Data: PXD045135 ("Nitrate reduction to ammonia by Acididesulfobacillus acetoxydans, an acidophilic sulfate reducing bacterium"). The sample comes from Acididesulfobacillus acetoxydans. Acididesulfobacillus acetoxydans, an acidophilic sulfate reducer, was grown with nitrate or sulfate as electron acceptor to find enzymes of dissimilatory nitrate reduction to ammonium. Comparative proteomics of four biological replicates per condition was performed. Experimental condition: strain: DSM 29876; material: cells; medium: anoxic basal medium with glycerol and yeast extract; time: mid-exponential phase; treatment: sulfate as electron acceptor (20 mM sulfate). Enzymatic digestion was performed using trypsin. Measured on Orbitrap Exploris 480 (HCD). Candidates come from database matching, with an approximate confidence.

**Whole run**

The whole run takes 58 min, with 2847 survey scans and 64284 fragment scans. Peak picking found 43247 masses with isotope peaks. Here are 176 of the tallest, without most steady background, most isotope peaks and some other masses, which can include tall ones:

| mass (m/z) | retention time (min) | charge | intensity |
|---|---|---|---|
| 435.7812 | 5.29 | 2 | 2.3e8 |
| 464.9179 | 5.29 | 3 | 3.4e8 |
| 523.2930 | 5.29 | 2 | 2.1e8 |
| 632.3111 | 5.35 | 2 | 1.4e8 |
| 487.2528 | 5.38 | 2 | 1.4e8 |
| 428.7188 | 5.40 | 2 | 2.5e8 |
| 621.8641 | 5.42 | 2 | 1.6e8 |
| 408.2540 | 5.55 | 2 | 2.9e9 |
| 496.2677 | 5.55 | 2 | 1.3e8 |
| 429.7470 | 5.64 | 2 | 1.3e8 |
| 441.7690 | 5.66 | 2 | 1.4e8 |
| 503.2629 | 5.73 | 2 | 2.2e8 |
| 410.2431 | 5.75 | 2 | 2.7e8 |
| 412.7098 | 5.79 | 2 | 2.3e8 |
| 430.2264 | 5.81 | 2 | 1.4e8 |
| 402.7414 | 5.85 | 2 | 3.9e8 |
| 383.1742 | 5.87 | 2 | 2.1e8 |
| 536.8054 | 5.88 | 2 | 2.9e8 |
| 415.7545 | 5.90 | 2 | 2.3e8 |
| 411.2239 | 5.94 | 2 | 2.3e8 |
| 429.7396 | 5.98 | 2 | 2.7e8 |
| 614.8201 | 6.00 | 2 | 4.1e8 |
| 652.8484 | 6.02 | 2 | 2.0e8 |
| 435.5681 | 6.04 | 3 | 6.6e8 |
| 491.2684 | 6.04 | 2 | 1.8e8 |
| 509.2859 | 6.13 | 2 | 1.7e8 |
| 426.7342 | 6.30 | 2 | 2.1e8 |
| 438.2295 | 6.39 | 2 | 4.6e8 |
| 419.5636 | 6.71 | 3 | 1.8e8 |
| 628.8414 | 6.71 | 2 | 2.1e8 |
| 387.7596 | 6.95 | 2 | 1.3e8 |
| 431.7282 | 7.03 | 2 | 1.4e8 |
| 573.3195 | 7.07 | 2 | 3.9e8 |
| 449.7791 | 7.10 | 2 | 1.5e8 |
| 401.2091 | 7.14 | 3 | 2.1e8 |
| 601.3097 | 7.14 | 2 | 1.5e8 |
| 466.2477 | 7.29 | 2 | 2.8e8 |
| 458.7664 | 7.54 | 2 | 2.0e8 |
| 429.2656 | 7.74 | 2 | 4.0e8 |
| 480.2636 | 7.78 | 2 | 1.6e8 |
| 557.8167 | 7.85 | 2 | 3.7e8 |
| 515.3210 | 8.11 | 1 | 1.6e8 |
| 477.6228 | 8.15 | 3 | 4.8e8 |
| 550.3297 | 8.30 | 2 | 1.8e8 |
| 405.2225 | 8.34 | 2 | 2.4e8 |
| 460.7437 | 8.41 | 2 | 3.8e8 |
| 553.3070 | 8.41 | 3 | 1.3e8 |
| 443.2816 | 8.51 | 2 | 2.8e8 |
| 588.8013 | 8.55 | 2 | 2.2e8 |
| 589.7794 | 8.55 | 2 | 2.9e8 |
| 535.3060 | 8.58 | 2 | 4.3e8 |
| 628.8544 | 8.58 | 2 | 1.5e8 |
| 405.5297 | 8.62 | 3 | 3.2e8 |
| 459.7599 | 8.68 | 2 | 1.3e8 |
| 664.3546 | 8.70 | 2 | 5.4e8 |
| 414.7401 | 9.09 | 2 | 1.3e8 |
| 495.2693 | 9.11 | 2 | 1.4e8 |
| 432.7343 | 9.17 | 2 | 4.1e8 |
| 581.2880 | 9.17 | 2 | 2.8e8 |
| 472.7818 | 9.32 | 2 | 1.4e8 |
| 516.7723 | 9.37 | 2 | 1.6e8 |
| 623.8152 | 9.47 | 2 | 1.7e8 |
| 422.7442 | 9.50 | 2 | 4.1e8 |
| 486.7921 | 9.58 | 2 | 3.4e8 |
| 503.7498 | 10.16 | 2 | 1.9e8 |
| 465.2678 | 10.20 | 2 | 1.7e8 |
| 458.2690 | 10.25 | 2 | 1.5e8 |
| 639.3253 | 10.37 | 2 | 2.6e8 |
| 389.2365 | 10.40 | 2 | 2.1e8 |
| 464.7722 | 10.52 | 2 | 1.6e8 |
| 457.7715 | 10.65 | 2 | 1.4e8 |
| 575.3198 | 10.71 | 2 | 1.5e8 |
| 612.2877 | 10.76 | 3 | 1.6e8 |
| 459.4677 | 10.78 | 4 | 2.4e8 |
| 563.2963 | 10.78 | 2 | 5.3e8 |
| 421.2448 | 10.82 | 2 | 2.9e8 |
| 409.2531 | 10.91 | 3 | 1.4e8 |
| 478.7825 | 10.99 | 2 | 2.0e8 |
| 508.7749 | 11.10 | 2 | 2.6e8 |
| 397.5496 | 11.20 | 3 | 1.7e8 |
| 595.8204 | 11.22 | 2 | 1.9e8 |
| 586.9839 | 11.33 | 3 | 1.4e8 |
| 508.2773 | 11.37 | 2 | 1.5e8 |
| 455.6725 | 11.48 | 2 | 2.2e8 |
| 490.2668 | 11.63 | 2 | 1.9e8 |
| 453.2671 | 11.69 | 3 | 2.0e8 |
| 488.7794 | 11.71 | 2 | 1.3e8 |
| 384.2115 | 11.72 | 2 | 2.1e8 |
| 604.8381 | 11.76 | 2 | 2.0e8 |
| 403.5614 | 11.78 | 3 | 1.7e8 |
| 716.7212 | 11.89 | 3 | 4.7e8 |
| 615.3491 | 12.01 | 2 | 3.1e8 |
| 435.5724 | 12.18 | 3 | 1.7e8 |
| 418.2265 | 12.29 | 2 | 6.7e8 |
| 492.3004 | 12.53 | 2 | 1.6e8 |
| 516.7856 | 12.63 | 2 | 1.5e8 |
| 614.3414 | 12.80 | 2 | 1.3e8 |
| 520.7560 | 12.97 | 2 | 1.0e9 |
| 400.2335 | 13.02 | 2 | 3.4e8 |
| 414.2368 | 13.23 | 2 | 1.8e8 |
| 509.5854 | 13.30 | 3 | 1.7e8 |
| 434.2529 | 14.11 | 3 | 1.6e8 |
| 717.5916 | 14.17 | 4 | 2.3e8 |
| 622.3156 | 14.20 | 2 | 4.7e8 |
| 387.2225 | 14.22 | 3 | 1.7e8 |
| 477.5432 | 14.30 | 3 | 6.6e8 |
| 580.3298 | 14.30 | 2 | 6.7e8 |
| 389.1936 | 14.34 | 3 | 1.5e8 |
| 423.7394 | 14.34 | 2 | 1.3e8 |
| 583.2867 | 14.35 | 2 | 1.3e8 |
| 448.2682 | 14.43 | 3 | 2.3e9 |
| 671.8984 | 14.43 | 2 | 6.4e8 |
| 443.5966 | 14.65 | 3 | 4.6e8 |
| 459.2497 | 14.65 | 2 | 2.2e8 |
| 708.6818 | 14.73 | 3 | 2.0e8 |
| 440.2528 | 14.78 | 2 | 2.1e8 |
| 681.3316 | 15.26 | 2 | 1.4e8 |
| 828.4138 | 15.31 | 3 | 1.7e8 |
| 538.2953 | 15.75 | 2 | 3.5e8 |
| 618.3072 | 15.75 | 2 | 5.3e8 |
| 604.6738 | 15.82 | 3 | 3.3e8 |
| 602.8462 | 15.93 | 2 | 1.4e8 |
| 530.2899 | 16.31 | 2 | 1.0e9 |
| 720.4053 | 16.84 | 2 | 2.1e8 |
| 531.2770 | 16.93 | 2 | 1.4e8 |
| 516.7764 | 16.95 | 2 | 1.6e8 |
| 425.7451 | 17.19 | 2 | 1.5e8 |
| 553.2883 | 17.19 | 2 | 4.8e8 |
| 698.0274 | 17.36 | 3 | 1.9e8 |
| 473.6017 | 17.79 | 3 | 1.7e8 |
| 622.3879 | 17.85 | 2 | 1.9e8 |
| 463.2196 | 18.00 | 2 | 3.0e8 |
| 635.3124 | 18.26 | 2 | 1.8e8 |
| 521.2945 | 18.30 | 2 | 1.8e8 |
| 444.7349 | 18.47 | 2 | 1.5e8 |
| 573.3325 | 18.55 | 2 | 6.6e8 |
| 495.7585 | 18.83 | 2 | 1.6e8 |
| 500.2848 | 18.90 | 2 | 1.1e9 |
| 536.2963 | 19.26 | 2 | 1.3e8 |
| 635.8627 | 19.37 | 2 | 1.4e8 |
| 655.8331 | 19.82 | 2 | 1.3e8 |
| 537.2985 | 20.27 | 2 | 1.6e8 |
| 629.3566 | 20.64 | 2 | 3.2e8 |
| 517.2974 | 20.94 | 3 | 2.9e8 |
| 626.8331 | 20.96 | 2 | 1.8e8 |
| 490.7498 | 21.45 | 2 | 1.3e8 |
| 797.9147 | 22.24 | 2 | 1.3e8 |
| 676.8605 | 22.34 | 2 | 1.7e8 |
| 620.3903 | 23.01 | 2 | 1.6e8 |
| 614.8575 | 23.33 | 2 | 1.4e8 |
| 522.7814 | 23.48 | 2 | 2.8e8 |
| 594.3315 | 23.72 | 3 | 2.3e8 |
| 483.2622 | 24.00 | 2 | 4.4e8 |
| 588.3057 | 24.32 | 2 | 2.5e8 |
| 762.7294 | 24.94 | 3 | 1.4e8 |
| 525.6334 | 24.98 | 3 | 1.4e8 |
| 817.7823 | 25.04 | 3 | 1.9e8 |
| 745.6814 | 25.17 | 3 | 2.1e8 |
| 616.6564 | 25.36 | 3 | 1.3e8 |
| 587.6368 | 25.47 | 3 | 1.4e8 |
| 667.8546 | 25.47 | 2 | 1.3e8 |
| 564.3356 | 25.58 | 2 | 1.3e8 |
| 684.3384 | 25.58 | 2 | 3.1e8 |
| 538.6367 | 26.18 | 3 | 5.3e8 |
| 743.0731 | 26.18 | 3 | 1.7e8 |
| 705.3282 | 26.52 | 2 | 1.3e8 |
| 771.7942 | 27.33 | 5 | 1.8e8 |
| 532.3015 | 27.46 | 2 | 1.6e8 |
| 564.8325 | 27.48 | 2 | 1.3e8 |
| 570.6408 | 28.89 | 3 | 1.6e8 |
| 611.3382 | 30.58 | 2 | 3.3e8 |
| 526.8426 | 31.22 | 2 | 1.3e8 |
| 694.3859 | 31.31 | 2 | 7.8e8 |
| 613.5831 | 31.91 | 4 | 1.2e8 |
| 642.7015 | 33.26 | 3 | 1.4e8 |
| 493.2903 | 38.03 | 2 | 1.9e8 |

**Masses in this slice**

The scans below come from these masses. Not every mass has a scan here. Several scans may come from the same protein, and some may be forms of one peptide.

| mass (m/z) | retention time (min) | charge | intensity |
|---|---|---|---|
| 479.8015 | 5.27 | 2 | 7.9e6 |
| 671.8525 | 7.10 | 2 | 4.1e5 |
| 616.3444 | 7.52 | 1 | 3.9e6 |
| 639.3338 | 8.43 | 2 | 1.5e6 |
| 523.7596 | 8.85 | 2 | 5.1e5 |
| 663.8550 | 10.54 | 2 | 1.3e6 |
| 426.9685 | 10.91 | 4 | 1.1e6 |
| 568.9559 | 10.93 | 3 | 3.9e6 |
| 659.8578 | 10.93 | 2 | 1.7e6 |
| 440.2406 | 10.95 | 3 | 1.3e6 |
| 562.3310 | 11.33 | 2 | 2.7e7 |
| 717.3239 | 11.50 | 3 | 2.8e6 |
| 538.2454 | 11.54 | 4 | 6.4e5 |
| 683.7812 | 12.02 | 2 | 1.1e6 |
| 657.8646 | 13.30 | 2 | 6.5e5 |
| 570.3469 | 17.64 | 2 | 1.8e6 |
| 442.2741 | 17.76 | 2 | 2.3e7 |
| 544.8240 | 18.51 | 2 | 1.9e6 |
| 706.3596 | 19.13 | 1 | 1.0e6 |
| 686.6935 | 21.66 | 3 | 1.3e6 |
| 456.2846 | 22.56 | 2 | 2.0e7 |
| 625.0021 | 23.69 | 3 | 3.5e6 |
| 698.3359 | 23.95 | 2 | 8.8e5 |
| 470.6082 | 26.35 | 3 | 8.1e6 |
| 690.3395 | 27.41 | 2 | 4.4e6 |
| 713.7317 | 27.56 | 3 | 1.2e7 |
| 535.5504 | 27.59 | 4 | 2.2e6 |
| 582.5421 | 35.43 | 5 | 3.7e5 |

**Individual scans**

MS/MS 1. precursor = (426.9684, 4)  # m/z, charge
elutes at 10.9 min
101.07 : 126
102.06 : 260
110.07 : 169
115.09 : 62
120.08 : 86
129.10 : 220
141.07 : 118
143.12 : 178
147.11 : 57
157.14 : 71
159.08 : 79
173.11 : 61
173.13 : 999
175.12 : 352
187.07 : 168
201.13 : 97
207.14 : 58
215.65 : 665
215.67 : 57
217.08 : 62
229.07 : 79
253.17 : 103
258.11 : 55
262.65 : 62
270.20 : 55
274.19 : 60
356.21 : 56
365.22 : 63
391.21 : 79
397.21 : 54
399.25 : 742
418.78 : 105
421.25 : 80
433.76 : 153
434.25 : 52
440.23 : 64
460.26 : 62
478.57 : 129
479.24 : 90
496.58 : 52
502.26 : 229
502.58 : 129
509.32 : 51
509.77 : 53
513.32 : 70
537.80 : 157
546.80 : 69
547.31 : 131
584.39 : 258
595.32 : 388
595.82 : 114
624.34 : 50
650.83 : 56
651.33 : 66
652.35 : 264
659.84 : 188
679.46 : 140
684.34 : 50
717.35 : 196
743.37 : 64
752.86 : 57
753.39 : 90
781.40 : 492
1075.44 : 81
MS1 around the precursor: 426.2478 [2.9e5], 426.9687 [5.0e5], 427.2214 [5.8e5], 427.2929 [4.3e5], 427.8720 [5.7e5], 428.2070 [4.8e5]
Sequence: TVADEDAHHLADVRR, secure, 99%
Protein: glycerol-3-phosphate dehydrogenase (DEACI_1301, A0A8S0W2E3)
Ions assigned:
imm E: 102.06
imm H: 110.07
int(AD-CO): 159.08
a2: 173.13
y1: 175.12
int(AD): 187.07
b2: 201.13
y3-NH3 2+: 207.14
y3 2+: 215.65
y6 2+: 365.22
y10 3+: 397.21
y7 2+: 433.76
y11 3+: 440.23
y12 3+: 478.57
y9 2+: 537.80
y10 2+: 595.32
y11-H2O 2+: 650.83
y11-NH3 2+: 651.33
y11 2+: 659.84
y12 2+: 717.35
y13 2+: 752.86

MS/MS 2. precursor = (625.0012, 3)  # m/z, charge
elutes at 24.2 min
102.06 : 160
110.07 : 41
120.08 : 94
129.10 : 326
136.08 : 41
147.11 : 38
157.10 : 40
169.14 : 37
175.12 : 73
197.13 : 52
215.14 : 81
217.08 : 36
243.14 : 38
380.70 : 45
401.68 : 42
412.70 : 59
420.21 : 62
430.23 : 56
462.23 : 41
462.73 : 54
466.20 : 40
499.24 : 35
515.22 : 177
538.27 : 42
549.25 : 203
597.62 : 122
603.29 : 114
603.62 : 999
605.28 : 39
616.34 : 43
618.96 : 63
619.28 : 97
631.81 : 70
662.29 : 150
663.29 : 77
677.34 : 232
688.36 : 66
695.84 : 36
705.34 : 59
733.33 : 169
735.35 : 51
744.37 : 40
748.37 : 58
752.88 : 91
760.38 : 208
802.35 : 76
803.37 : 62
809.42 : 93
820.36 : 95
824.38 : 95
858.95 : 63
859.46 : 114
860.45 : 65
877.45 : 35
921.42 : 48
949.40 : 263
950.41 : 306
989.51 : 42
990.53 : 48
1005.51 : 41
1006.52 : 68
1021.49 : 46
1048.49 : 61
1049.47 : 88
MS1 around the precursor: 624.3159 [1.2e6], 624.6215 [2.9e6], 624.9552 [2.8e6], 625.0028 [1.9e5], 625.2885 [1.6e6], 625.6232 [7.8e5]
Sequence: GVVLELYNDKELSHTR, probable, 90%
Protein: CRISPR-associated protein APE2256 (DEACI_0431, A0A8S0WQR9)
Ions assigned:
imm E: 102.06
imm H: 110.07
a2: 129.10
imm Y: 136.08
b2: 157.10
y1: 175.12
y10 2+: 631.81
y11 2+: 688.36
y12-NH3 2+: 744.37
y12 2+: 752.88
y13 2+: 809.42
y14 2+: 858.95
y14 2+ iso1: 859.46
Probably mixed in: RQDDFASEVM[Oxidation]KEMNR/3 at m/z 624.62, with y3 420.21, b4 515.22, y4 549.25, b5 662.29, y5 677.34, b6 733.33, b7 820.36, y6 824.38, b8 949.40

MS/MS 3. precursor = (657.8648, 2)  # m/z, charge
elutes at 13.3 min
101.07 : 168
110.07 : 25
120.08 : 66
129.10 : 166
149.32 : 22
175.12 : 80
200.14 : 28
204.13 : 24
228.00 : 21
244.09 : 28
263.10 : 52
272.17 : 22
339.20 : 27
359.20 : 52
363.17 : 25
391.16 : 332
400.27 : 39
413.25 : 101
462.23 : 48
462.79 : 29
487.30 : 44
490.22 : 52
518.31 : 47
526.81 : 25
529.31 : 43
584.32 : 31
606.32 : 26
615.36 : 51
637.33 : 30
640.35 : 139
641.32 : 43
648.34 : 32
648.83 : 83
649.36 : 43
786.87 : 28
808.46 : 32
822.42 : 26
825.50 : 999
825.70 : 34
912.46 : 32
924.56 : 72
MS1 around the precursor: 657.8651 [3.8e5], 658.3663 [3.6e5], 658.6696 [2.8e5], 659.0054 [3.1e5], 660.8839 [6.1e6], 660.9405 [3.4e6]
Sequence: FDQVPLQKPRS, secure, 99%
Protein: CRISPR-associated protein APE2256 (DEACI_0431, A0A8S0WQR9)
Ions assigned:
imm Q: 101.07
imm F: 120.08
int(DQ): 244.09
b2: 263.10
int(PLQ): 339.20
y3: 359.20
a3: 363.17
b3: 391.16
y7 2+: 413.25
a4: 462.23
y8 2+: 462.79
y4: 487.30
b4: 490.22
y9-NH3 2+: 518.31
y9 2+: 526.81
y10 2+: 584.32
y5: 615.36
p-NH3 2+: 649.36
y7-NH3: 808.46
y7: 825.50
y8: 924.56

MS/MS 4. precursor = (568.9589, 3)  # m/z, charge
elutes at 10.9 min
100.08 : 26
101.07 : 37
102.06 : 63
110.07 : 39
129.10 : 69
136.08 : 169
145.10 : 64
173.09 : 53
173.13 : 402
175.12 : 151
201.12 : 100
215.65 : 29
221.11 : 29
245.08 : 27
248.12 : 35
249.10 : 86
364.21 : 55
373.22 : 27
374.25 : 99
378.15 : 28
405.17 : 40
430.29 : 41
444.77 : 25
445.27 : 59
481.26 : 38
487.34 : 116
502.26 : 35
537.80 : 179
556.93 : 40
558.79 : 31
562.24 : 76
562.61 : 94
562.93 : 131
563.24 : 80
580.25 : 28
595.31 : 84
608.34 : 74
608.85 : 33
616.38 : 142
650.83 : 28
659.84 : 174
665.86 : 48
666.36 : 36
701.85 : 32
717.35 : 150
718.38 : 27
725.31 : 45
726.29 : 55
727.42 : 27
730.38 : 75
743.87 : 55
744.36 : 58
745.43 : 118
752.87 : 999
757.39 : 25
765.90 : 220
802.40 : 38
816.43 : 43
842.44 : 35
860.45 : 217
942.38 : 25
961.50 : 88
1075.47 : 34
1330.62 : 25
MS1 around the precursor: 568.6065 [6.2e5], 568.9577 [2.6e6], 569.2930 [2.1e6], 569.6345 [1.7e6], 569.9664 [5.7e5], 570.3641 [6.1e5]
The same neutral mass as scan 1, at another charge and at about the same time. Recurring here: that scan's b2, y1, y3 2+, y9 2+, y10 2+, y11 2+, y12 2+ and y13 2+.
Sequence: TVADEDAHHLADVRR, secure, 99%
Protein: glycerol-3-phosphate dehydrogenase (DEACI_1301, A0A8S0W2E3)
Ions assigned:
imm E: 102.06
imm H: 110.07
a2: 173.13
y1: 175.12
b2: 201.12
y3 2+: 215.65
int(DE): 245.08
y3: 430.29
y9 2+: 537.80
y10 2+: 595.31
y11-H2O 2+: 650.83
y11 2+: 659.84
y12 2+: 717.35
y13-H2O 2+: 743.87
y13-NH3 2+: 744.36
y13 2+: 752.87
y14 2+: 802.40

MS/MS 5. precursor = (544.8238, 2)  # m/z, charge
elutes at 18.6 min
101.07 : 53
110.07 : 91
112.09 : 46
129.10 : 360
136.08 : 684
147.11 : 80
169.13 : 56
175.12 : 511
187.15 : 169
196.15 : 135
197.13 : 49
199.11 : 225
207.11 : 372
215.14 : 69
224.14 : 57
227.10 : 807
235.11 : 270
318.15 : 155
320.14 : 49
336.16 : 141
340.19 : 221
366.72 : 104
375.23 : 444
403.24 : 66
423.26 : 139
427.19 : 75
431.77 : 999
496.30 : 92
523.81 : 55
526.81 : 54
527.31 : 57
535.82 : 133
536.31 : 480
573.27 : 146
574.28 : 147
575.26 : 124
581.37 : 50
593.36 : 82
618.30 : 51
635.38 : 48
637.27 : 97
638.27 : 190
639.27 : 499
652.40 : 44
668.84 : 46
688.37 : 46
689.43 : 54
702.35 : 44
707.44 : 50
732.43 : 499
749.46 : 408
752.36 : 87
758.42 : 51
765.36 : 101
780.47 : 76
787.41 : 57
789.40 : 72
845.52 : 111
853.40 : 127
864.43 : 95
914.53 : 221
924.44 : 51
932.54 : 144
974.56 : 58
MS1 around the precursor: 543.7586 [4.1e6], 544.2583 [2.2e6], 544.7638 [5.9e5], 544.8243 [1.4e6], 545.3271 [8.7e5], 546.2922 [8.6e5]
Sequence: PELPAHLRR, secure, 99%
Protein: glycerol-3-phosphate dehydrogenase (DEACI_1301, A0A8S0W2E3)
Ions assigned:
imm H: 110.07
imm R-NH3: 112.09
y1: 175.12
a2: 199.11
b2: 227.10
b3: 340.19
y6-NH3 2+: 366.72
y6 2+: 375.23
y7-NH3 2+: 423.26
y7 2+: 431.77
y8 2+: 496.30
p-H2O 2+: 535.82
p-NH3 2+: 536.31
y4: 581.37
y5-NH3: 635.38
y5: 652.40
y6-NH3: 732.43
y6: 749.46
b7: 758.42
y7-NH3: 845.52
b8: 914.53
y8-NH3: 974.56

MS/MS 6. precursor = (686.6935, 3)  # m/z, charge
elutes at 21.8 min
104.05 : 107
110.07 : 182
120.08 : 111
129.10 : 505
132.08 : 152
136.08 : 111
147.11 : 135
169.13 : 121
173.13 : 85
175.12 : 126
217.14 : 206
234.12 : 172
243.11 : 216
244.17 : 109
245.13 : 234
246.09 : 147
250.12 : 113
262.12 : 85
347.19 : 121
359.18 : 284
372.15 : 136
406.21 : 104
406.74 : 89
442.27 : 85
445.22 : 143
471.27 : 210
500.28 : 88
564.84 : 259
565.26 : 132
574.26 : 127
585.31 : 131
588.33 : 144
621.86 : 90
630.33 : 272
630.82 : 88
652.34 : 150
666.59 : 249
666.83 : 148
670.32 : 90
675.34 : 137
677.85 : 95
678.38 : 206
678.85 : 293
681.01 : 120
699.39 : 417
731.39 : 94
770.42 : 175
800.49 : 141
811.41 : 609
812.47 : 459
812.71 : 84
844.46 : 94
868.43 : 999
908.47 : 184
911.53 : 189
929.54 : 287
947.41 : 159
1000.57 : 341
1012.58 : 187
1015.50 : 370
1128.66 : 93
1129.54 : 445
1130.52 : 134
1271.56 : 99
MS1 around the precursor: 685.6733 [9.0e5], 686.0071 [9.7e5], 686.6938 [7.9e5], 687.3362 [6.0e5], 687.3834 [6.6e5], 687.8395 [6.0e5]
Sequence: NQEFHSGFVTVIGRPNAGK, secure, 99%
Protein: GTPase Era (era, A0A8S0W5U0)
Ions assigned:
imm H: 110.07
imm F: 120.08
y1-H2O: 129.10
y1: 147.11
b2: 243.11
b3: 372.15
y8 2+: 406.74
b10-H2O 2+: 565.26
b10 2+: 574.26
p-NH3 3+: 681.01
y7: 699.39
y15 2+: 770.42
y8: 812.47
y17 2+: 908.47
y9: 911.53
b8: 947.41
y10: 1012.58
Probably mixed in: LMNFGPENPQAR/2 at m/z 687.34, with y1 175.12, b2 245.13, y5 585.31, y7 811.41, y8 868.43, y9 1015.50, y10 1129.54

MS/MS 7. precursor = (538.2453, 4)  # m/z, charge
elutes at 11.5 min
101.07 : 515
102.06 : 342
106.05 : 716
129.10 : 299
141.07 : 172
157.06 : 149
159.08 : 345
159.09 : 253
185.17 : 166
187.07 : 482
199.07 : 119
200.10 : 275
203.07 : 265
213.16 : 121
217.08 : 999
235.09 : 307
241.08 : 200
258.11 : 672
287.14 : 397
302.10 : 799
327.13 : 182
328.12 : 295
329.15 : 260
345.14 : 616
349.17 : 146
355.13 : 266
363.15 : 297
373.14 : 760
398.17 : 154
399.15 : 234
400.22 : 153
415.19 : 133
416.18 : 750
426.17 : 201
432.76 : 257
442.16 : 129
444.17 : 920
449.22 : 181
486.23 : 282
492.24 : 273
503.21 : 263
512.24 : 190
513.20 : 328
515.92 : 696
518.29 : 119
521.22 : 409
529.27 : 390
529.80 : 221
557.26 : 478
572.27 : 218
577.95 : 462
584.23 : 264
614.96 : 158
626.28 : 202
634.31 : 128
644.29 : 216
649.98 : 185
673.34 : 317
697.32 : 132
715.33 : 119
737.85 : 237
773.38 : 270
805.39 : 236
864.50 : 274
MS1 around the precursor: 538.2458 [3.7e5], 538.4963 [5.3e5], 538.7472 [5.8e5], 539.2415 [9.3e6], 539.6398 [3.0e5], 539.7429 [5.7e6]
Sequence: SDSEWAEGSEGGRVEEGRGR, probable, 90%
Protein: glycerol-3-phosphate dehydrogenase (DEACI_1301, A0A8S0W2E3)
Ions assigned:
imm E: 102.06
imm W: 159.09
b2: 203.07
y13 3+: 449.22
y14 3+: 492.24
y15 3+: 515.92
y16 3+: 577.95
y18 3+: 649.98
y13 2+: 673.34
y14 2+: 737.85
y15 2+: 773.38
Probably mixed in: ADDAALSAQES/2 at m/z 539.24, with y1 106.05, b2 187.07, y2 235.09, b3 302.10, y3 363.15, b4 373.14, b5 444.17, y5 521.22, b6 557.26, y6 634.31, b7 644.29, b8 715.33

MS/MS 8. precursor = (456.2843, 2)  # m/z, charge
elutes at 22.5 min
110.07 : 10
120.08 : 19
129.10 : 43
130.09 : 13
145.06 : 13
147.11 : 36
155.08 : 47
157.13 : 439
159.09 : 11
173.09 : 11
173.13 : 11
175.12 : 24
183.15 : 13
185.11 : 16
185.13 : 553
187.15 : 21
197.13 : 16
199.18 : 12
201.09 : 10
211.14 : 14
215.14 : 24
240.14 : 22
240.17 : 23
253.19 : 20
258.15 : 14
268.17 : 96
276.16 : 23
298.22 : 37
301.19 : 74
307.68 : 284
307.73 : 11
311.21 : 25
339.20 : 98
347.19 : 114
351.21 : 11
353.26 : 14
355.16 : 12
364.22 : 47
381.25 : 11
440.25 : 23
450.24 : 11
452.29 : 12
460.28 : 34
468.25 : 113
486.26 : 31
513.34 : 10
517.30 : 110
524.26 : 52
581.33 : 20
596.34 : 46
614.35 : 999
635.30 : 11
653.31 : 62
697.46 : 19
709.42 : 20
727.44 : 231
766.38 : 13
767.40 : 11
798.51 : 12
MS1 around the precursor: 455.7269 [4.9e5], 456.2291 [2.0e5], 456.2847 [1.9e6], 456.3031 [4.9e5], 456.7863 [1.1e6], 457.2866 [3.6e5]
Sequence: ALLPGIAEK, secure, 99%
Protein: glycerol-3-phosphate dehydrogenase (DEACI_1301, A0A8S0W2E3)
Ions assigned:
y1-H2O: 129.10
y1-NH3: 130.09
y1: 147.11
int(PG): 155.08
a2: 157.13
int(AE-CO): 173.09
int(LP-CO): 183.15
b2: 185.13
int(AE): 201.09
int(LP): 211.14
y2-H2O: 258.15
int(LPG): 268.17
y2: 276.16
b3: 298.22
y6 2+: 307.68
int(PGIA): 339.20
y3: 347.19
y7 2+: 364.22
int(LLPG): 381.25
b5: 452.29
y4: 460.28
int(PGIAE): 468.25
y5: 517.30
y6-H2O: 596.34
y6: 614.35
y7-H2O: 709.42
y7: 727.44
Probably mixed in: LTALLVPGK/2 at m/z 456.30, with b2 215.14, y3 301.19, y5 513.34, y7 697.46, y8 798.51

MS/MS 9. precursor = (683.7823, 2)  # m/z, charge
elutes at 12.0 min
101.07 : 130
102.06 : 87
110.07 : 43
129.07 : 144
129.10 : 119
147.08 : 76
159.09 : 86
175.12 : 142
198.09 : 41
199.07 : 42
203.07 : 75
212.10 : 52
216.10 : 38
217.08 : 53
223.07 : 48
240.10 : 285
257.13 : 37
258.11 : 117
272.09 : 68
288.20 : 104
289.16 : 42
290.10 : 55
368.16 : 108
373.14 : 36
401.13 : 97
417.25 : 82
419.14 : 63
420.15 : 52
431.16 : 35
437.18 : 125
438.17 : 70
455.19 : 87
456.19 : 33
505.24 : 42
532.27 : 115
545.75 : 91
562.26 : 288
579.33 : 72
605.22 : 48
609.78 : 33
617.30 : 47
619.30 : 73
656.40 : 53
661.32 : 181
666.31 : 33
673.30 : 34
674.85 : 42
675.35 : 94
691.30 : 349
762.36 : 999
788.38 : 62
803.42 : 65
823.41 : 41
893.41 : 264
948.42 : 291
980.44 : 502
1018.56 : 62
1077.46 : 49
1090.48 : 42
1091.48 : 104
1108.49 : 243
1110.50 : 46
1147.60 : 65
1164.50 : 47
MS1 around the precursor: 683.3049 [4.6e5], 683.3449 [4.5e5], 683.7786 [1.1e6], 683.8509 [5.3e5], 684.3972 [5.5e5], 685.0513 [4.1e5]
Sequence: SDSEWAEGSEGGR, secure, 99%
Protein: glycerol-3-phosphate dehydrogenase (DEACI_1301, A0A8S0W2E3)
Ions assigned:
imm E: 102.06
imm W: 159.09
y1: 175.12
b2: 203.07
b3-H2O: 272.09
y3: 289.16
b3: 290.10
b4-H2O: 401.13
b4: 419.14
y5: 505.24
y6: 562.26
b5: 605.22
y7: 691.30
y9: 948.42
y10: 1077.46
y11: 1164.50
Probably mixed in: EQQSMTEDEIR/2 at m/z 683.31, with b2 258.11, y2 288.20, y3 417.25, y4 532.27, y5 661.32, y7 893.41, y8 980.44

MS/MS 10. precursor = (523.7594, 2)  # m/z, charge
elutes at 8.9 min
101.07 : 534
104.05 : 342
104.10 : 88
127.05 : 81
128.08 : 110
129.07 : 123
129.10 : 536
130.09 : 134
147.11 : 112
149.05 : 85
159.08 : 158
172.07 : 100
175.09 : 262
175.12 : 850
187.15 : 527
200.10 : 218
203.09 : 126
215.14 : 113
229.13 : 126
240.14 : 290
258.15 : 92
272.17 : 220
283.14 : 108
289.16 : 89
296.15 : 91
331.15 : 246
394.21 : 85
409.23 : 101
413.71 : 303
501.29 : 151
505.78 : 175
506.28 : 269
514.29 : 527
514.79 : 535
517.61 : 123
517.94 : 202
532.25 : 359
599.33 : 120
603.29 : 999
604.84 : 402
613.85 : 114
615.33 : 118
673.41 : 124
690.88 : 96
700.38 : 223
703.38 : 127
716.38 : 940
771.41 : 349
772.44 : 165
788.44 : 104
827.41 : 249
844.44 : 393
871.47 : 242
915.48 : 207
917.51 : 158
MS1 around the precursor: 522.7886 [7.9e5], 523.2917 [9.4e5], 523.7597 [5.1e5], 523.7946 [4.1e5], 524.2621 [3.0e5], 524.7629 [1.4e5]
Sequence: MAQLANEGGR, secure, 99%
Protein: Quaternary amine transport ATP-binding protein (DEACI_1613, A0A8S0X7M8)
Ions assigned:
imm Q: 101.07
imm M: 104.05
a2: 175.09
y1: 175.12
b2: 203.09
y3: 289.16
b3: 331.15
y8-H2O 2+: 413.71
y5: 532.25
y6: 603.29
y7: 716.38
y8-NH3: 827.41
y8: 844.44
y9: 915.48

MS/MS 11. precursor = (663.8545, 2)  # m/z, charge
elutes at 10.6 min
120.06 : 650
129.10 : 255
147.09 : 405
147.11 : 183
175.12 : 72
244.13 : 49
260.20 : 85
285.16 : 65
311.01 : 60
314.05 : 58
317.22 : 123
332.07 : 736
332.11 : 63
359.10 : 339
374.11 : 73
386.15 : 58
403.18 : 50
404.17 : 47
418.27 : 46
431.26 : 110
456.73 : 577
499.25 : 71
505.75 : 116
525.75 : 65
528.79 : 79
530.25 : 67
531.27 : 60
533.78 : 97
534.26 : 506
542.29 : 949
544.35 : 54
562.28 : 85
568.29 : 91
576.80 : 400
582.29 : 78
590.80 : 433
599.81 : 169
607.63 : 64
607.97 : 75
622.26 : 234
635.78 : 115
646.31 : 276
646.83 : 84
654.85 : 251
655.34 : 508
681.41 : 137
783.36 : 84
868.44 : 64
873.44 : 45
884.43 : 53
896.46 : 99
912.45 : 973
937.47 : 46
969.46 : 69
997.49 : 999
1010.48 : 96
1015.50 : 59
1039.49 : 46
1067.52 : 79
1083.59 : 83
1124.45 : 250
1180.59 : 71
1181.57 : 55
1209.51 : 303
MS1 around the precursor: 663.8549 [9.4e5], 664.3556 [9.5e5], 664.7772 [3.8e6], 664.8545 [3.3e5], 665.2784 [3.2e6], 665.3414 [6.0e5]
Sequence: KDMRDHLNGIK, secure, 99%
Protein: CRISPR-associated protein APE2256 (DEACI_0431, A0A8S0WQR9)
Ions assigned:
y1-H2O: 129.10
y1: 147.11
b2: 244.13
y2: 260.20
int(LNG): 285.16
y3: 317.22
int(DMR): 403.18
y4: 431.26
b8 2+: 505.75
b9-NH3 2+: 525.75
b4: 531.27
y9-NH3 2+: 533.78
b9 2+: 534.26
y9 2+: 542.29
y5: 544.35
b10-NH3 2+: 582.29
b10 2+: 590.80
y10 2+: 599.81
b5: 646.31
p-H2O 2+: 654.85
p-NH3 2+: 655.34
y6: 681.41
b6: 783.36
b7: 896.46
b8: 1010.48
b9: 1067.52
y9: 1083.59
b10: 1180.59
y10-NH3: 1181.57

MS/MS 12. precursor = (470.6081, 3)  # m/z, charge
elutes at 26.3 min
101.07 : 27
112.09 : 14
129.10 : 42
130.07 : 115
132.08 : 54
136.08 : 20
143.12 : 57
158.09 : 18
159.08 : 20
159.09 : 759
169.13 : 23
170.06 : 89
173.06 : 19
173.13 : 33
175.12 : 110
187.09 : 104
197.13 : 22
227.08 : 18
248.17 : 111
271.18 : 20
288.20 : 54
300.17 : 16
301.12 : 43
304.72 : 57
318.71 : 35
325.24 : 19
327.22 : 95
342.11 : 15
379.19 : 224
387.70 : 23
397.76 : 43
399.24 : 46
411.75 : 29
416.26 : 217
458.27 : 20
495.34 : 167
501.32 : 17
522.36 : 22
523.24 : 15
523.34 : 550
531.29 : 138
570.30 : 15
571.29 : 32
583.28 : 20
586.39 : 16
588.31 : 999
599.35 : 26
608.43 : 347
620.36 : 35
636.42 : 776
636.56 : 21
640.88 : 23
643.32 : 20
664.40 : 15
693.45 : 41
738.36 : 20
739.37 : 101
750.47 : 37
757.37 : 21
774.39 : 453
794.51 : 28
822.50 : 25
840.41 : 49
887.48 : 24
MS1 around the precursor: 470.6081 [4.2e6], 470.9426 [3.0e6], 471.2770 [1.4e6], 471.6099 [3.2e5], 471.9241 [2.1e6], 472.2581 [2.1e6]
Sequence: GIRPVLWGDQLR, secure, 99%
Protein: glycerol-3-phosphate dehydrogenase (DEACI_1301, A0A8S0W2E3)
Ions assigned:
imm Q: 101.07
imm R-NH3: 112.09
a2: 143.12
y1-NH3: 158.09
imm W: 159.09
int(PV-CO): 169.13
int(GD): 173.06
y1: 175.12
int(PV): 197.13
y2-NH3: 271.18
y2: 288.20
int(LW): 300.17
int(GDQ): 301.12
b6 2+: 318.71
b3: 327.22
y6-NH3 2+: 379.19
y6 2+: 387.70
y3-NH3: 399.24
b7 2+: 411.75
y3: 416.26
a5: 495.34
b5: 523.34
y4: 531.29
y5-H2O: 570.30
y5-NH3: 571.29
y5: 588.31
a6: 608.43
y10 2+: 620.36
b6: 636.42
y6-NH3: 757.37
y6: 774.39
b7: 822.50
y7: 887.48

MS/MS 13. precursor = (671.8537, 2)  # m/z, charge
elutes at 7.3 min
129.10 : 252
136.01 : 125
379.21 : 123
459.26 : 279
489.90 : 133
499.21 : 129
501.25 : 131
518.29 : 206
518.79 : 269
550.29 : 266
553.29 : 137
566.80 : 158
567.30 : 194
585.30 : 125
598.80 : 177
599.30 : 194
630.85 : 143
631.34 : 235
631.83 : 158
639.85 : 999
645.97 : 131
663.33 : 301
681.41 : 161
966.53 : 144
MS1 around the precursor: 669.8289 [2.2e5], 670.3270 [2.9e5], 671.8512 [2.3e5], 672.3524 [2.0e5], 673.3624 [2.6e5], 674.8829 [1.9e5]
Against scan 11, this peptide measures about 16.00 Da heavier. Shared peaks include that scan's y6. Moved by the same mass, divided by the ion's charge: scan 11's b10 2+ to 598.80, y9 2+ to 550.29.
Sequence: KDM[Oxidation]RDHLNGIK, probable, 90%
Protein: CRISPR-associated protein APE2256 (DEACI_0431, A0A8S0WQR9)
Ions assigned:
y1-H2O: 129.10
y9 2+: 550.29
b10 2+: 598.80
y10-NH3 2+: 599.30
p-CH4SO 2+: 639.85
p-NH3 2+: 663.33
y6: 681.41

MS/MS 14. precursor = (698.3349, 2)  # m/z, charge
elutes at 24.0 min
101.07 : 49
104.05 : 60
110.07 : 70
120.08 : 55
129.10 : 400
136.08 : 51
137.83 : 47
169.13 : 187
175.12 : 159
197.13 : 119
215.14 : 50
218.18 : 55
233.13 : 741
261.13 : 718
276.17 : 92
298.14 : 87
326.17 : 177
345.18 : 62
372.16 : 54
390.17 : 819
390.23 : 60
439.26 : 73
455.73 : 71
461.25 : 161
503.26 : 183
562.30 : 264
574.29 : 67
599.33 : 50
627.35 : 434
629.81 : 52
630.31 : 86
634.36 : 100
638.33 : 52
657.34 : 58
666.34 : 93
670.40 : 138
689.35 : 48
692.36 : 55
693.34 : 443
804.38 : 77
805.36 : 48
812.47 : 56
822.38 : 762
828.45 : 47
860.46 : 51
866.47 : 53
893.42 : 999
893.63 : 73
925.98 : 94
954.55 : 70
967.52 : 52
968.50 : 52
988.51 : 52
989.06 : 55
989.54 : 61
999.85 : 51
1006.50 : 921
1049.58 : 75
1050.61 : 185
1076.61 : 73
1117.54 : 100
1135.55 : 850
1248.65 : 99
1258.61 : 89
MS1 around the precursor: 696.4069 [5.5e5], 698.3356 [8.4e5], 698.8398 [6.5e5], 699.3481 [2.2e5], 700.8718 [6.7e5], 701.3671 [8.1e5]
Sequence: M[Oxidation]LELAEMTGQTR, secure, 99%
Protein: Methyl-accepting chemotaxis protein (DEACI_0123, A0A8S0XUJ7)
Ions assigned:
imm Q: 101.07
imm M: 104.05
y1: 175.12
b2-CH4SO: 197.13
a2: 233.13
b2: 261.13
y2: 276.17
b3-CH4SO: 326.17
b3-H2O: 372.16
b3: 390.17
b4-CH4SO: 439.26
y4: 461.25
b4: 503.26
y5: 562.30
b5: 574.29
p-CH4SO 2+: 666.34
y6: 693.34
y7-NH3: 805.36
y7: 822.38
y8: 893.42
y9: 1006.50
y10-H2O: 1117.54
y10: 1135.55

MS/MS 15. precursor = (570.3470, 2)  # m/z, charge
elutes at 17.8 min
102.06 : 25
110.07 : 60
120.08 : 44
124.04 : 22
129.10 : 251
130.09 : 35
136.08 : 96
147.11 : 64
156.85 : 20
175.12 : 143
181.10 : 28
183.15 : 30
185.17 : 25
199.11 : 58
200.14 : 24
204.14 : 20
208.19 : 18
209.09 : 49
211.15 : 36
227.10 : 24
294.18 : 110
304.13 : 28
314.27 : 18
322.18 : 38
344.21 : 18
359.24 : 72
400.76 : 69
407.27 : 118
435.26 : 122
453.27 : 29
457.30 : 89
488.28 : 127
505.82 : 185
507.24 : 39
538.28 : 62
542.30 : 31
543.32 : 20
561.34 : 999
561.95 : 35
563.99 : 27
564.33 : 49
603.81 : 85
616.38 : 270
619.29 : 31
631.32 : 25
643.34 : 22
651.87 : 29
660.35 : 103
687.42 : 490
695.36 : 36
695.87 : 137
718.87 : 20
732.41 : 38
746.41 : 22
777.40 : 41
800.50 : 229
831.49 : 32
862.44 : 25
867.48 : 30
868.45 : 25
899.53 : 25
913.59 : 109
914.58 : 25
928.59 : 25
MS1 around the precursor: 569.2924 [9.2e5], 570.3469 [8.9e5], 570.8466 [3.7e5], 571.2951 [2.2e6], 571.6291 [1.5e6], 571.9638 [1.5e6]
Sequence: EPLLAKEALR, secure, 99%
Protein: glycerol-3-phosphate dehydrogenase (DEACI_1301, A0A8S0W2E3)
Ions assigned:
a1: 102.06
y1: 175.12
int(PL-CO): 183.15
a2: 199.11
int(AK): 200.14
b2-H2O: 209.09
int(PL): 211.15
b2: 227.10
b3-H2O: 322.18
y6 2+: 344.21
y3: 359.24
y7 2+: 400.76
b4-H2O: 435.26
b4: 453.27
y8 2+: 457.30
y4: 488.28
y9 2+: 505.82
p-H2O 2+: 561.34
y5: 616.38
y6: 687.42
y7: 800.50
y8: 913.59

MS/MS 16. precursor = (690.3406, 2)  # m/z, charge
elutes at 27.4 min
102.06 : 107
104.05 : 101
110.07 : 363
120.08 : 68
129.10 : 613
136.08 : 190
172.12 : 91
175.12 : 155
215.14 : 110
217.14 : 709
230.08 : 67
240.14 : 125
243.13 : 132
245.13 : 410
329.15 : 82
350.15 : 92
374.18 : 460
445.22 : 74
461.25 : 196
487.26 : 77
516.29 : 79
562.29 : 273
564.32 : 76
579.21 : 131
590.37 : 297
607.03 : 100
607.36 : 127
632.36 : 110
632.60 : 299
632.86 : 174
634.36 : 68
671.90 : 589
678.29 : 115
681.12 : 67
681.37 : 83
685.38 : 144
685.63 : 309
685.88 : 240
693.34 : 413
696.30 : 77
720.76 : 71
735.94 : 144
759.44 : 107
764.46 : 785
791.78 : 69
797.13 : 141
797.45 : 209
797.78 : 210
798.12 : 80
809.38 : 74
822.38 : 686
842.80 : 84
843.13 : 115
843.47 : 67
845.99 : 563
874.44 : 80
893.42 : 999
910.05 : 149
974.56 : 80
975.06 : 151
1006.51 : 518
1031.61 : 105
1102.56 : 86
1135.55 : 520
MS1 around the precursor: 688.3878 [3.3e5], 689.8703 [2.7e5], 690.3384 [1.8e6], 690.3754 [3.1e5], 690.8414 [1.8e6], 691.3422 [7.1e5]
Relative to scan 14, this peptide measures about 15.99 Da lighter. Recurring here: scan 14's y1, y4, y5, y6, y7, y8, y9 and y10. Moved by the same mass: that scan's b2 to 245.13, b3 to 374.18, b4 to 487.26.
Sequence: MLELAEMTGQTR, secure, 99%
Protein: Methyl-accepting chemotaxis protein (DEACI_0123, A0A8S0XUJ7)
Ions assigned:
imm E: 102.06
imm M: 104.05
y1: 175.12
a2: 217.14
b2: 245.13
b3: 374.18
int(LAEM): 445.22
y4: 461.25
b4: 487.26
y5: 562.29
y6: 693.34
y7: 822.38
y8: 893.42
y9: 1006.51
y10: 1135.55

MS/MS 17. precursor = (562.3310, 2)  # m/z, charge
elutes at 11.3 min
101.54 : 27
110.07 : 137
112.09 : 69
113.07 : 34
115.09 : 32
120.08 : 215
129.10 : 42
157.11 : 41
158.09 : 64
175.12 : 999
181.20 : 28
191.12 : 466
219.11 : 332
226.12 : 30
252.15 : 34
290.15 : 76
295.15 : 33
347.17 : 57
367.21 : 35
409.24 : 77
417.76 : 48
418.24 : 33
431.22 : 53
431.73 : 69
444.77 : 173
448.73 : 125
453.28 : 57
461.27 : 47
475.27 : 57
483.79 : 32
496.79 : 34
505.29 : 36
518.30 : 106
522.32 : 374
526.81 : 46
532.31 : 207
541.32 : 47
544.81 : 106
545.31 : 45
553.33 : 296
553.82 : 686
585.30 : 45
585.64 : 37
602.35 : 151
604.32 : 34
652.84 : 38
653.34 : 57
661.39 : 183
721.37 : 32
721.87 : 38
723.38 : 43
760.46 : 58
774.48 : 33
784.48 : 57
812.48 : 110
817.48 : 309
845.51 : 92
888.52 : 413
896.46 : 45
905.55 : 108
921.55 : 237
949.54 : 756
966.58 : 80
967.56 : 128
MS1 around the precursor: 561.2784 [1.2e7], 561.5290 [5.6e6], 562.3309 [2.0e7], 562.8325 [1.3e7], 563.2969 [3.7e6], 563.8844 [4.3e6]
Sequence: AFAGVRPLHR, secure, 99%
Protein: glycerol-3-phosphate dehydrogenase (DEACI_1301, A0A8S0W2E3)
Ions assigned:
imm H: 110.07
imm R-NH3: 112.09
imm F: 120.08
y1-H2O: 157.11
y1-NH3: 158.09
y1: 175.12
a2: 191.12
b2: 219.11
b3: 290.15
y2-NH3: 295.15
b4: 347.17
y7-NH3 2+: 409.24
y7 2+: 417.76
y8-NH3 2+: 444.77
y8 2+: 453.28
b9 2+: 475.27
y4-NH3: 505.29
y9-NH3 2+: 518.30
y4: 522.32
y9 2+: 526.81
p-H2O 2+: 553.33
p-NH3 2+: 553.82
b6: 602.35
y5-NH3: 661.39
y6-NH3: 760.46
a8: 784.48
b8: 812.48
y7-NH3: 817.48
y8-NH3: 888.52
y8: 905.55
a9: 921.55
b9: 949.54

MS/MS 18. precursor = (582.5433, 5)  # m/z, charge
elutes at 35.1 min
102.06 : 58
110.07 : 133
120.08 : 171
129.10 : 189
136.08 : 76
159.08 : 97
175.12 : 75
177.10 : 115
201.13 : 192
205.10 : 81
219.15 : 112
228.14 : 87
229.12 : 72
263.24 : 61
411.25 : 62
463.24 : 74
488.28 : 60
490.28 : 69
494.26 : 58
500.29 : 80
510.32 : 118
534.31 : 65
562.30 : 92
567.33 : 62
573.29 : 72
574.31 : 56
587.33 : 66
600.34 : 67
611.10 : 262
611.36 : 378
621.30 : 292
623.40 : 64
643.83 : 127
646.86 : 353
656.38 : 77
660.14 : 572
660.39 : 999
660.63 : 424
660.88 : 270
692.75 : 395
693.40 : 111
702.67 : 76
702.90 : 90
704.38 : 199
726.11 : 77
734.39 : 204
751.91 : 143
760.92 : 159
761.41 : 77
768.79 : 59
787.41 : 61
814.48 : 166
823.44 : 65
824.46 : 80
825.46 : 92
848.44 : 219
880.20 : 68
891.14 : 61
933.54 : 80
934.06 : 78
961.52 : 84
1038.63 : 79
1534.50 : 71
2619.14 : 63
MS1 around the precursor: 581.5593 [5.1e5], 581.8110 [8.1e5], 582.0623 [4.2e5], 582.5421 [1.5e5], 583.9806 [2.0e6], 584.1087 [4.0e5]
Sequence: TGIPVHEVPLEEALKREPLLAKEALR, probable, 90%
Protein: glycerol-3-phosphate dehydrogenase (DEACI_1301, A0A8S0W2E3)
Ions assigned:
imm E: 102.06
imm H: 110.07
b2: 159.08
y1: 175.12
int(PVHE): 463.24
y4: 488.28
int(PVHEV): 562.30
b6-H2O: 587.33
y17 3+: 660.39
y18 3+: 692.75
b7: 734.39
y20 3+: 768.79
y21 3+: 814.48
y16 2+: 933.54
y18 2+: 1038.63

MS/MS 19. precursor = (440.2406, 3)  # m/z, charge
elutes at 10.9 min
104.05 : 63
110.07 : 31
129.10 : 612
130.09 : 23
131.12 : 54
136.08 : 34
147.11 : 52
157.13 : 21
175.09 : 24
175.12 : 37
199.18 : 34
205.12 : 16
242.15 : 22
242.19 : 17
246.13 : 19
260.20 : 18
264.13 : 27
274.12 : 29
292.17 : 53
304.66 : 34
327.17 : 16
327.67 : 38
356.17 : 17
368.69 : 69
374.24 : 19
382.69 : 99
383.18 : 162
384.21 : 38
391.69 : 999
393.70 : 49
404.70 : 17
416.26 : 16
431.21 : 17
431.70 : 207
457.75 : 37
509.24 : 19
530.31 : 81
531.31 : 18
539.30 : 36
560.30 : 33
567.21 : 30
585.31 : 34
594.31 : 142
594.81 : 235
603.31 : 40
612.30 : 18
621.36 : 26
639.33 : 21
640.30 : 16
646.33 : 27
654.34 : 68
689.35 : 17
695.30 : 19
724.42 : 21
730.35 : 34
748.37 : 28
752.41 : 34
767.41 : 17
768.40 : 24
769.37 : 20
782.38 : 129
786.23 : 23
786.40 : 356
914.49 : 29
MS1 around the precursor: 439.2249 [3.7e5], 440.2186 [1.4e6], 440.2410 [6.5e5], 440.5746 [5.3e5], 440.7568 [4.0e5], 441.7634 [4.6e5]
Sequence: IQYKPEGENLK, secure, 99%
Protein: CRISPR-associated protein APE2256 (DEACI_0431, A0A8S0WQR9)
Ions assigned:
y1-H2O: 129.10
y1-NH3: 130.09
imm Y: 136.08
y1: 147.11
b2: 242.15
y2-H2O: 242.19
y2: 260.20
y3: 374.24
y7 2+: 393.70
y8 2+: 457.75
y5: 560.30
y10-H2O 2+: 594.31
y10-NH3 2+: 594.81
y10 2+: 603.31
y6: 689.35
y7-H2O: 768.40
y7-NH3: 769.37
y7: 786.40
y8: 914.49

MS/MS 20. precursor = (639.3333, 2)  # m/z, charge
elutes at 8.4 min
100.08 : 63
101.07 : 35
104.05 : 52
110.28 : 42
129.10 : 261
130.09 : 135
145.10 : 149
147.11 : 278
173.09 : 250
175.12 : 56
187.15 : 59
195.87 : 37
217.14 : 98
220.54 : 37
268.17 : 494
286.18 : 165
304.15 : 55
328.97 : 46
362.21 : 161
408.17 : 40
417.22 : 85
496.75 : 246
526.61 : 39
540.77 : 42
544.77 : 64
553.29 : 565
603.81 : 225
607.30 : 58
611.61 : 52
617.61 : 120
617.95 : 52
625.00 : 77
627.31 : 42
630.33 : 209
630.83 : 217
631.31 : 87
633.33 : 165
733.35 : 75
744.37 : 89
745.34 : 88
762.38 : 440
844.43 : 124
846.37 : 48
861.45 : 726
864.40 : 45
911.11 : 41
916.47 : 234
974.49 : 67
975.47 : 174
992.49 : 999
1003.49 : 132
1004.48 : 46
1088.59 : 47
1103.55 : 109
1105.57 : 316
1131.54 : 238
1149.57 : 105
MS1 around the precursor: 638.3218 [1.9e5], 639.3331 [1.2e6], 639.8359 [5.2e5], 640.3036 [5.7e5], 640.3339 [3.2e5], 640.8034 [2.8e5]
Sequence: ATIMVERDSQK, secure, 99%
Protein: GTPase Era (era, A0A8S0W5U0)
Ions assigned:
imm Q: 101.07
imm M: 104.05
y1-H2O: 129.10
y1-NH3: 130.09
a2: 145.10
y1: 147.11
b2: 173.09
b3-H2O: 268.17
b3: 286.18
y3: 362.21
b4: 417.22
y8 2+: 496.75
y9-NH3 2+: 544.77
y9 2+: 553.29
y10 2+: 603.81
p-H2O 2+: 630.33
p-H2O 2+ iso1: 630.83
y5: 633.33
y6-H2O: 744.37
y6: 762.38
y7: 861.45
b8: 916.47
y8: 992.49
b9: 1003.49
a10: 1103.55
y9: 1105.57
b10: 1131.54

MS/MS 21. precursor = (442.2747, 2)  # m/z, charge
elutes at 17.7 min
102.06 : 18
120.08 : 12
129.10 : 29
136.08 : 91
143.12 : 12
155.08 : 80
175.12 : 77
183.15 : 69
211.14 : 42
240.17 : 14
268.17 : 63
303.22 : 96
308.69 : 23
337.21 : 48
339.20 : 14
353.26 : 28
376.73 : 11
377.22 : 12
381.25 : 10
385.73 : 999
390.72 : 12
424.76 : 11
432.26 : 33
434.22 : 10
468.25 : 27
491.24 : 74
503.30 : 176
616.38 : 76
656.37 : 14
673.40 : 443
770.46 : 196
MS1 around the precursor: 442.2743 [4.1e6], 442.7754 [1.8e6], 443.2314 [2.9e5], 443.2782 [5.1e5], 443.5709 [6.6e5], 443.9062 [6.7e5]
Sequence: LPGIAEKR, secure, 99%
Protein: glycerol-3-phosphate dehydrogenase (DEACI_1301, A0A8S0W2E3)
Ions assigned:
imm E: 102.06
int(PG): 155.08
y1: 175.12
a2: 183.15
b2: 211.14
a3: 240.17
b3: 268.17
y2: 303.22
y5 2+: 308.69
y6 2+: 337.21
int(PGIA): 339.20
a4: 353.26
y7-H2O 2+: 376.73
y7-NH3 2+: 377.22
b4: 381.25
y7 2+: 385.73
y3: 432.26
int(PGIAE): 468.25
y4: 503.30
y5: 616.38
y6-NH3: 656.37
y6: 673.40
y7: 770.46

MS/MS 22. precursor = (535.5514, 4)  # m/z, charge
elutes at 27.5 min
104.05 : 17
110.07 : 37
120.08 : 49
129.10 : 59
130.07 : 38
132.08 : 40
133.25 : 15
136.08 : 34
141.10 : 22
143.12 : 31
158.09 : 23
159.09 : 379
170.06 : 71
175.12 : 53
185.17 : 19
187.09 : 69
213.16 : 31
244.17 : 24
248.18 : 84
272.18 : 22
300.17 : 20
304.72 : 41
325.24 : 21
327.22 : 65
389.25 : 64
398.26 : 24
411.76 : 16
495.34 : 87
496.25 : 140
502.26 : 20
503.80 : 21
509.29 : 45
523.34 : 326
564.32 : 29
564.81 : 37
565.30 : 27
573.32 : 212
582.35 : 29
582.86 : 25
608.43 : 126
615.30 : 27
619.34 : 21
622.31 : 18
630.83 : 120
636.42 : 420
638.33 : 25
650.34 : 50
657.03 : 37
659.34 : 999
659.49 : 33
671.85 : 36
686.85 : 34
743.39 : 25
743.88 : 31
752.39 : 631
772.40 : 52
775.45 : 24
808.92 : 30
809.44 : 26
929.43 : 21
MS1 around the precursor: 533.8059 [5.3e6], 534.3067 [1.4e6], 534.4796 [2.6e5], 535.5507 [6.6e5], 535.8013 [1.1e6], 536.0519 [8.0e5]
Compared with scan 12, the neutral mass is about 729.37 Da heavier. Recurring here: scan 12's b3, b5, b6, b7 2+ and y1. Shifted by that mass, divided by the ion's charge: that scan's y6 2+ to 752.39 (y12 2+ here).
Sequence: GIRPVLWGDQLRETELTR, secure, 99%
Protein: glycerol-3-phosphate dehydrogenase (DEACI_1301, A0A8S0W2E3)
Ions assigned:
a2: 143.12
y1-NH3: 158.09
imm W: 159.09
y1: 175.12
int(VL-CO): 185.17
int(VL): 213.16
int(LW-CO): 272.18
int(LW): 300.17
b3: 327.22
y3: 389.25
b7 2+: 411.76
a5: 495.34
y8 2+: 509.29
b5: 523.34
y9-H2O 2+: 564.32
y9-NH3 2+: 564.81
y9 2+: 573.32
a6: 608.43
y5: 619.34
y10 2+: 630.83
b6: 636.42
y11-H2O 2+: 650.34
y16 3+: 657.03
y11 2+: 659.34
y12-H2O 2+: 743.39
y12-NH3 2+: 743.88
y12 2+: 752.39
y13 2+: 808.92

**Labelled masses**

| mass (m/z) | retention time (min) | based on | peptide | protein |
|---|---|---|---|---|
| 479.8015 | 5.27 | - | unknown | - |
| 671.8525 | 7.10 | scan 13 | KDM[Oxidation]RDHLNGIK | CRISPR-associated protein APE2256 (A0A8S0WQR9) |
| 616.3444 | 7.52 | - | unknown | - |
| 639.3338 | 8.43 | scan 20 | ATIMVERDSQK | era |
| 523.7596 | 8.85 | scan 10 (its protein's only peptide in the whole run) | MAQLANEGGR | Quaternary amine transport ATP-binding protein (A0A8S0X7M8) (rests on one peptide) |
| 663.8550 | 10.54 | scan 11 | KDMRDHLNGIK | CRISPR-associated protein APE2256 (A0A8S0WQR9) |
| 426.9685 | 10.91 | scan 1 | TVADEDAHHLADVRR | glycerol-3-phosphate dehydrogenase (A0A8S0W2E3) |
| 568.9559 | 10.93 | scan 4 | TVADEDAHHLADVRR | glycerol-3-phosphate dehydrogenase (A0A8S0W2E3) |
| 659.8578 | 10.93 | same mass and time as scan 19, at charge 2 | IQYKPEGENLK | CRISPR-associated protein APE2256 (A0A8S0WQR9) |
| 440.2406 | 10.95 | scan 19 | IQYKPEGENLK | CRISPR-associated protein APE2256 (A0A8S0WQR9) |
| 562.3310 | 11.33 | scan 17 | AFAGVRPLHR | glycerol-3-phosphate dehydrogenase (A0A8S0W2E3) |
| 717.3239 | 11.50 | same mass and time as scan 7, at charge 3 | SDSEWAEGSEGGRVEEGRGR | glycerol-3-phosphate dehydrogenase (A0A8S0W2E3) |
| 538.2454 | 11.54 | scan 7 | SDSEWAEGSEGGRVEEGRGR | glycerol-3-phosphate dehydrogenase (A0A8S0W2E3) |
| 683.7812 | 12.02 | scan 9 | SDSEWAEGSEGGR | glycerol-3-phosphate dehydrogenase (A0A8S0W2E3) |
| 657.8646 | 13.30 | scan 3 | FDQVPLQKPRS | CRISPR-associated protein APE2256 (A0A8S0WQR9) |
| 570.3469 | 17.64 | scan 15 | EPLLAKEALR | glycerol-3-phosphate dehydrogenase (A0A8S0W2E3) |
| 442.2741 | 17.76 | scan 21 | LPGIAEKR | glycerol-3-phosphate dehydrogenase (A0A8S0W2E3) |
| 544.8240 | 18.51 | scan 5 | PELPAHLRR | glycerol-3-phosphate dehydrogenase (A0A8S0W2E3) |
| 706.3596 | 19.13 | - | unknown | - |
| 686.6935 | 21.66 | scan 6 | NQEFHSGFVTVIGRPNAGK | era |
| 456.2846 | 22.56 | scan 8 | ALLPGIAEK | glycerol-3-phosphate dehydrogenase (A0A8S0W2E3) |
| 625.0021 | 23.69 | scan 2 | GVVLELYNDKELSHTR | CRISPR-associated protein APE2256 (A0A8S0WQR9) |
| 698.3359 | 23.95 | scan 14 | M[Oxidation]LELAEMTGQTR | Methyl-accepting chemotaxis protein (A0A8S0XUJ7) |
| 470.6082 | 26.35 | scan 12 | GIRPVLWGDQLR | glycerol-3-phosphate dehydrogenase (A0A8S0W2E3) |
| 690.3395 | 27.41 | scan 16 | MLELAEMTGQTR | Methyl-accepting chemotaxis protein (A0A8S0XUJ7) |
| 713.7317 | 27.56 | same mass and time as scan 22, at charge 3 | GIRPVLWGDQLRETELTR | glycerol-3-phosphate dehydrogenase (A0A8S0W2E3) |
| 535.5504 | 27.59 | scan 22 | GIRPVLWGDQLRETELTR | glycerol-3-phosphate dehydrogenase (A0A8S0W2E3) |
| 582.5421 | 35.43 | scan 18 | TGIPVHEVPLEEALKREPLLAKEALR | glycerol-3-phosphate dehydrogenase (A0A8S0W2E3) |

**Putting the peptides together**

- Scans 1, 4, 5, 7, 8, 9, 12, 15, 17, 18, 21 and 22: 11 peptides of glycerol-3-phosphate dehydrogenase (DEACI_1301, A0A8S0W2E3). These scans cover residues 111-136, 292-301, 305-334, 395-403, 456-470 and 516-533 of its 549 residues.
- Scans 2, 3, 11, 13 and 19: 4 peptides of CRISPR-associated protein APE2256 (DEACI_0431, A0A8S0WQR9). These scans cover residues 21-31, 311-326, 342-352 and 384-394 of its 394 residues.
- Scans 6 and 20: 2 peptides of GTPase Era (era, A0A8S0W5U0). These scans cover residues 7-25 and 235-245 of its 300 residues.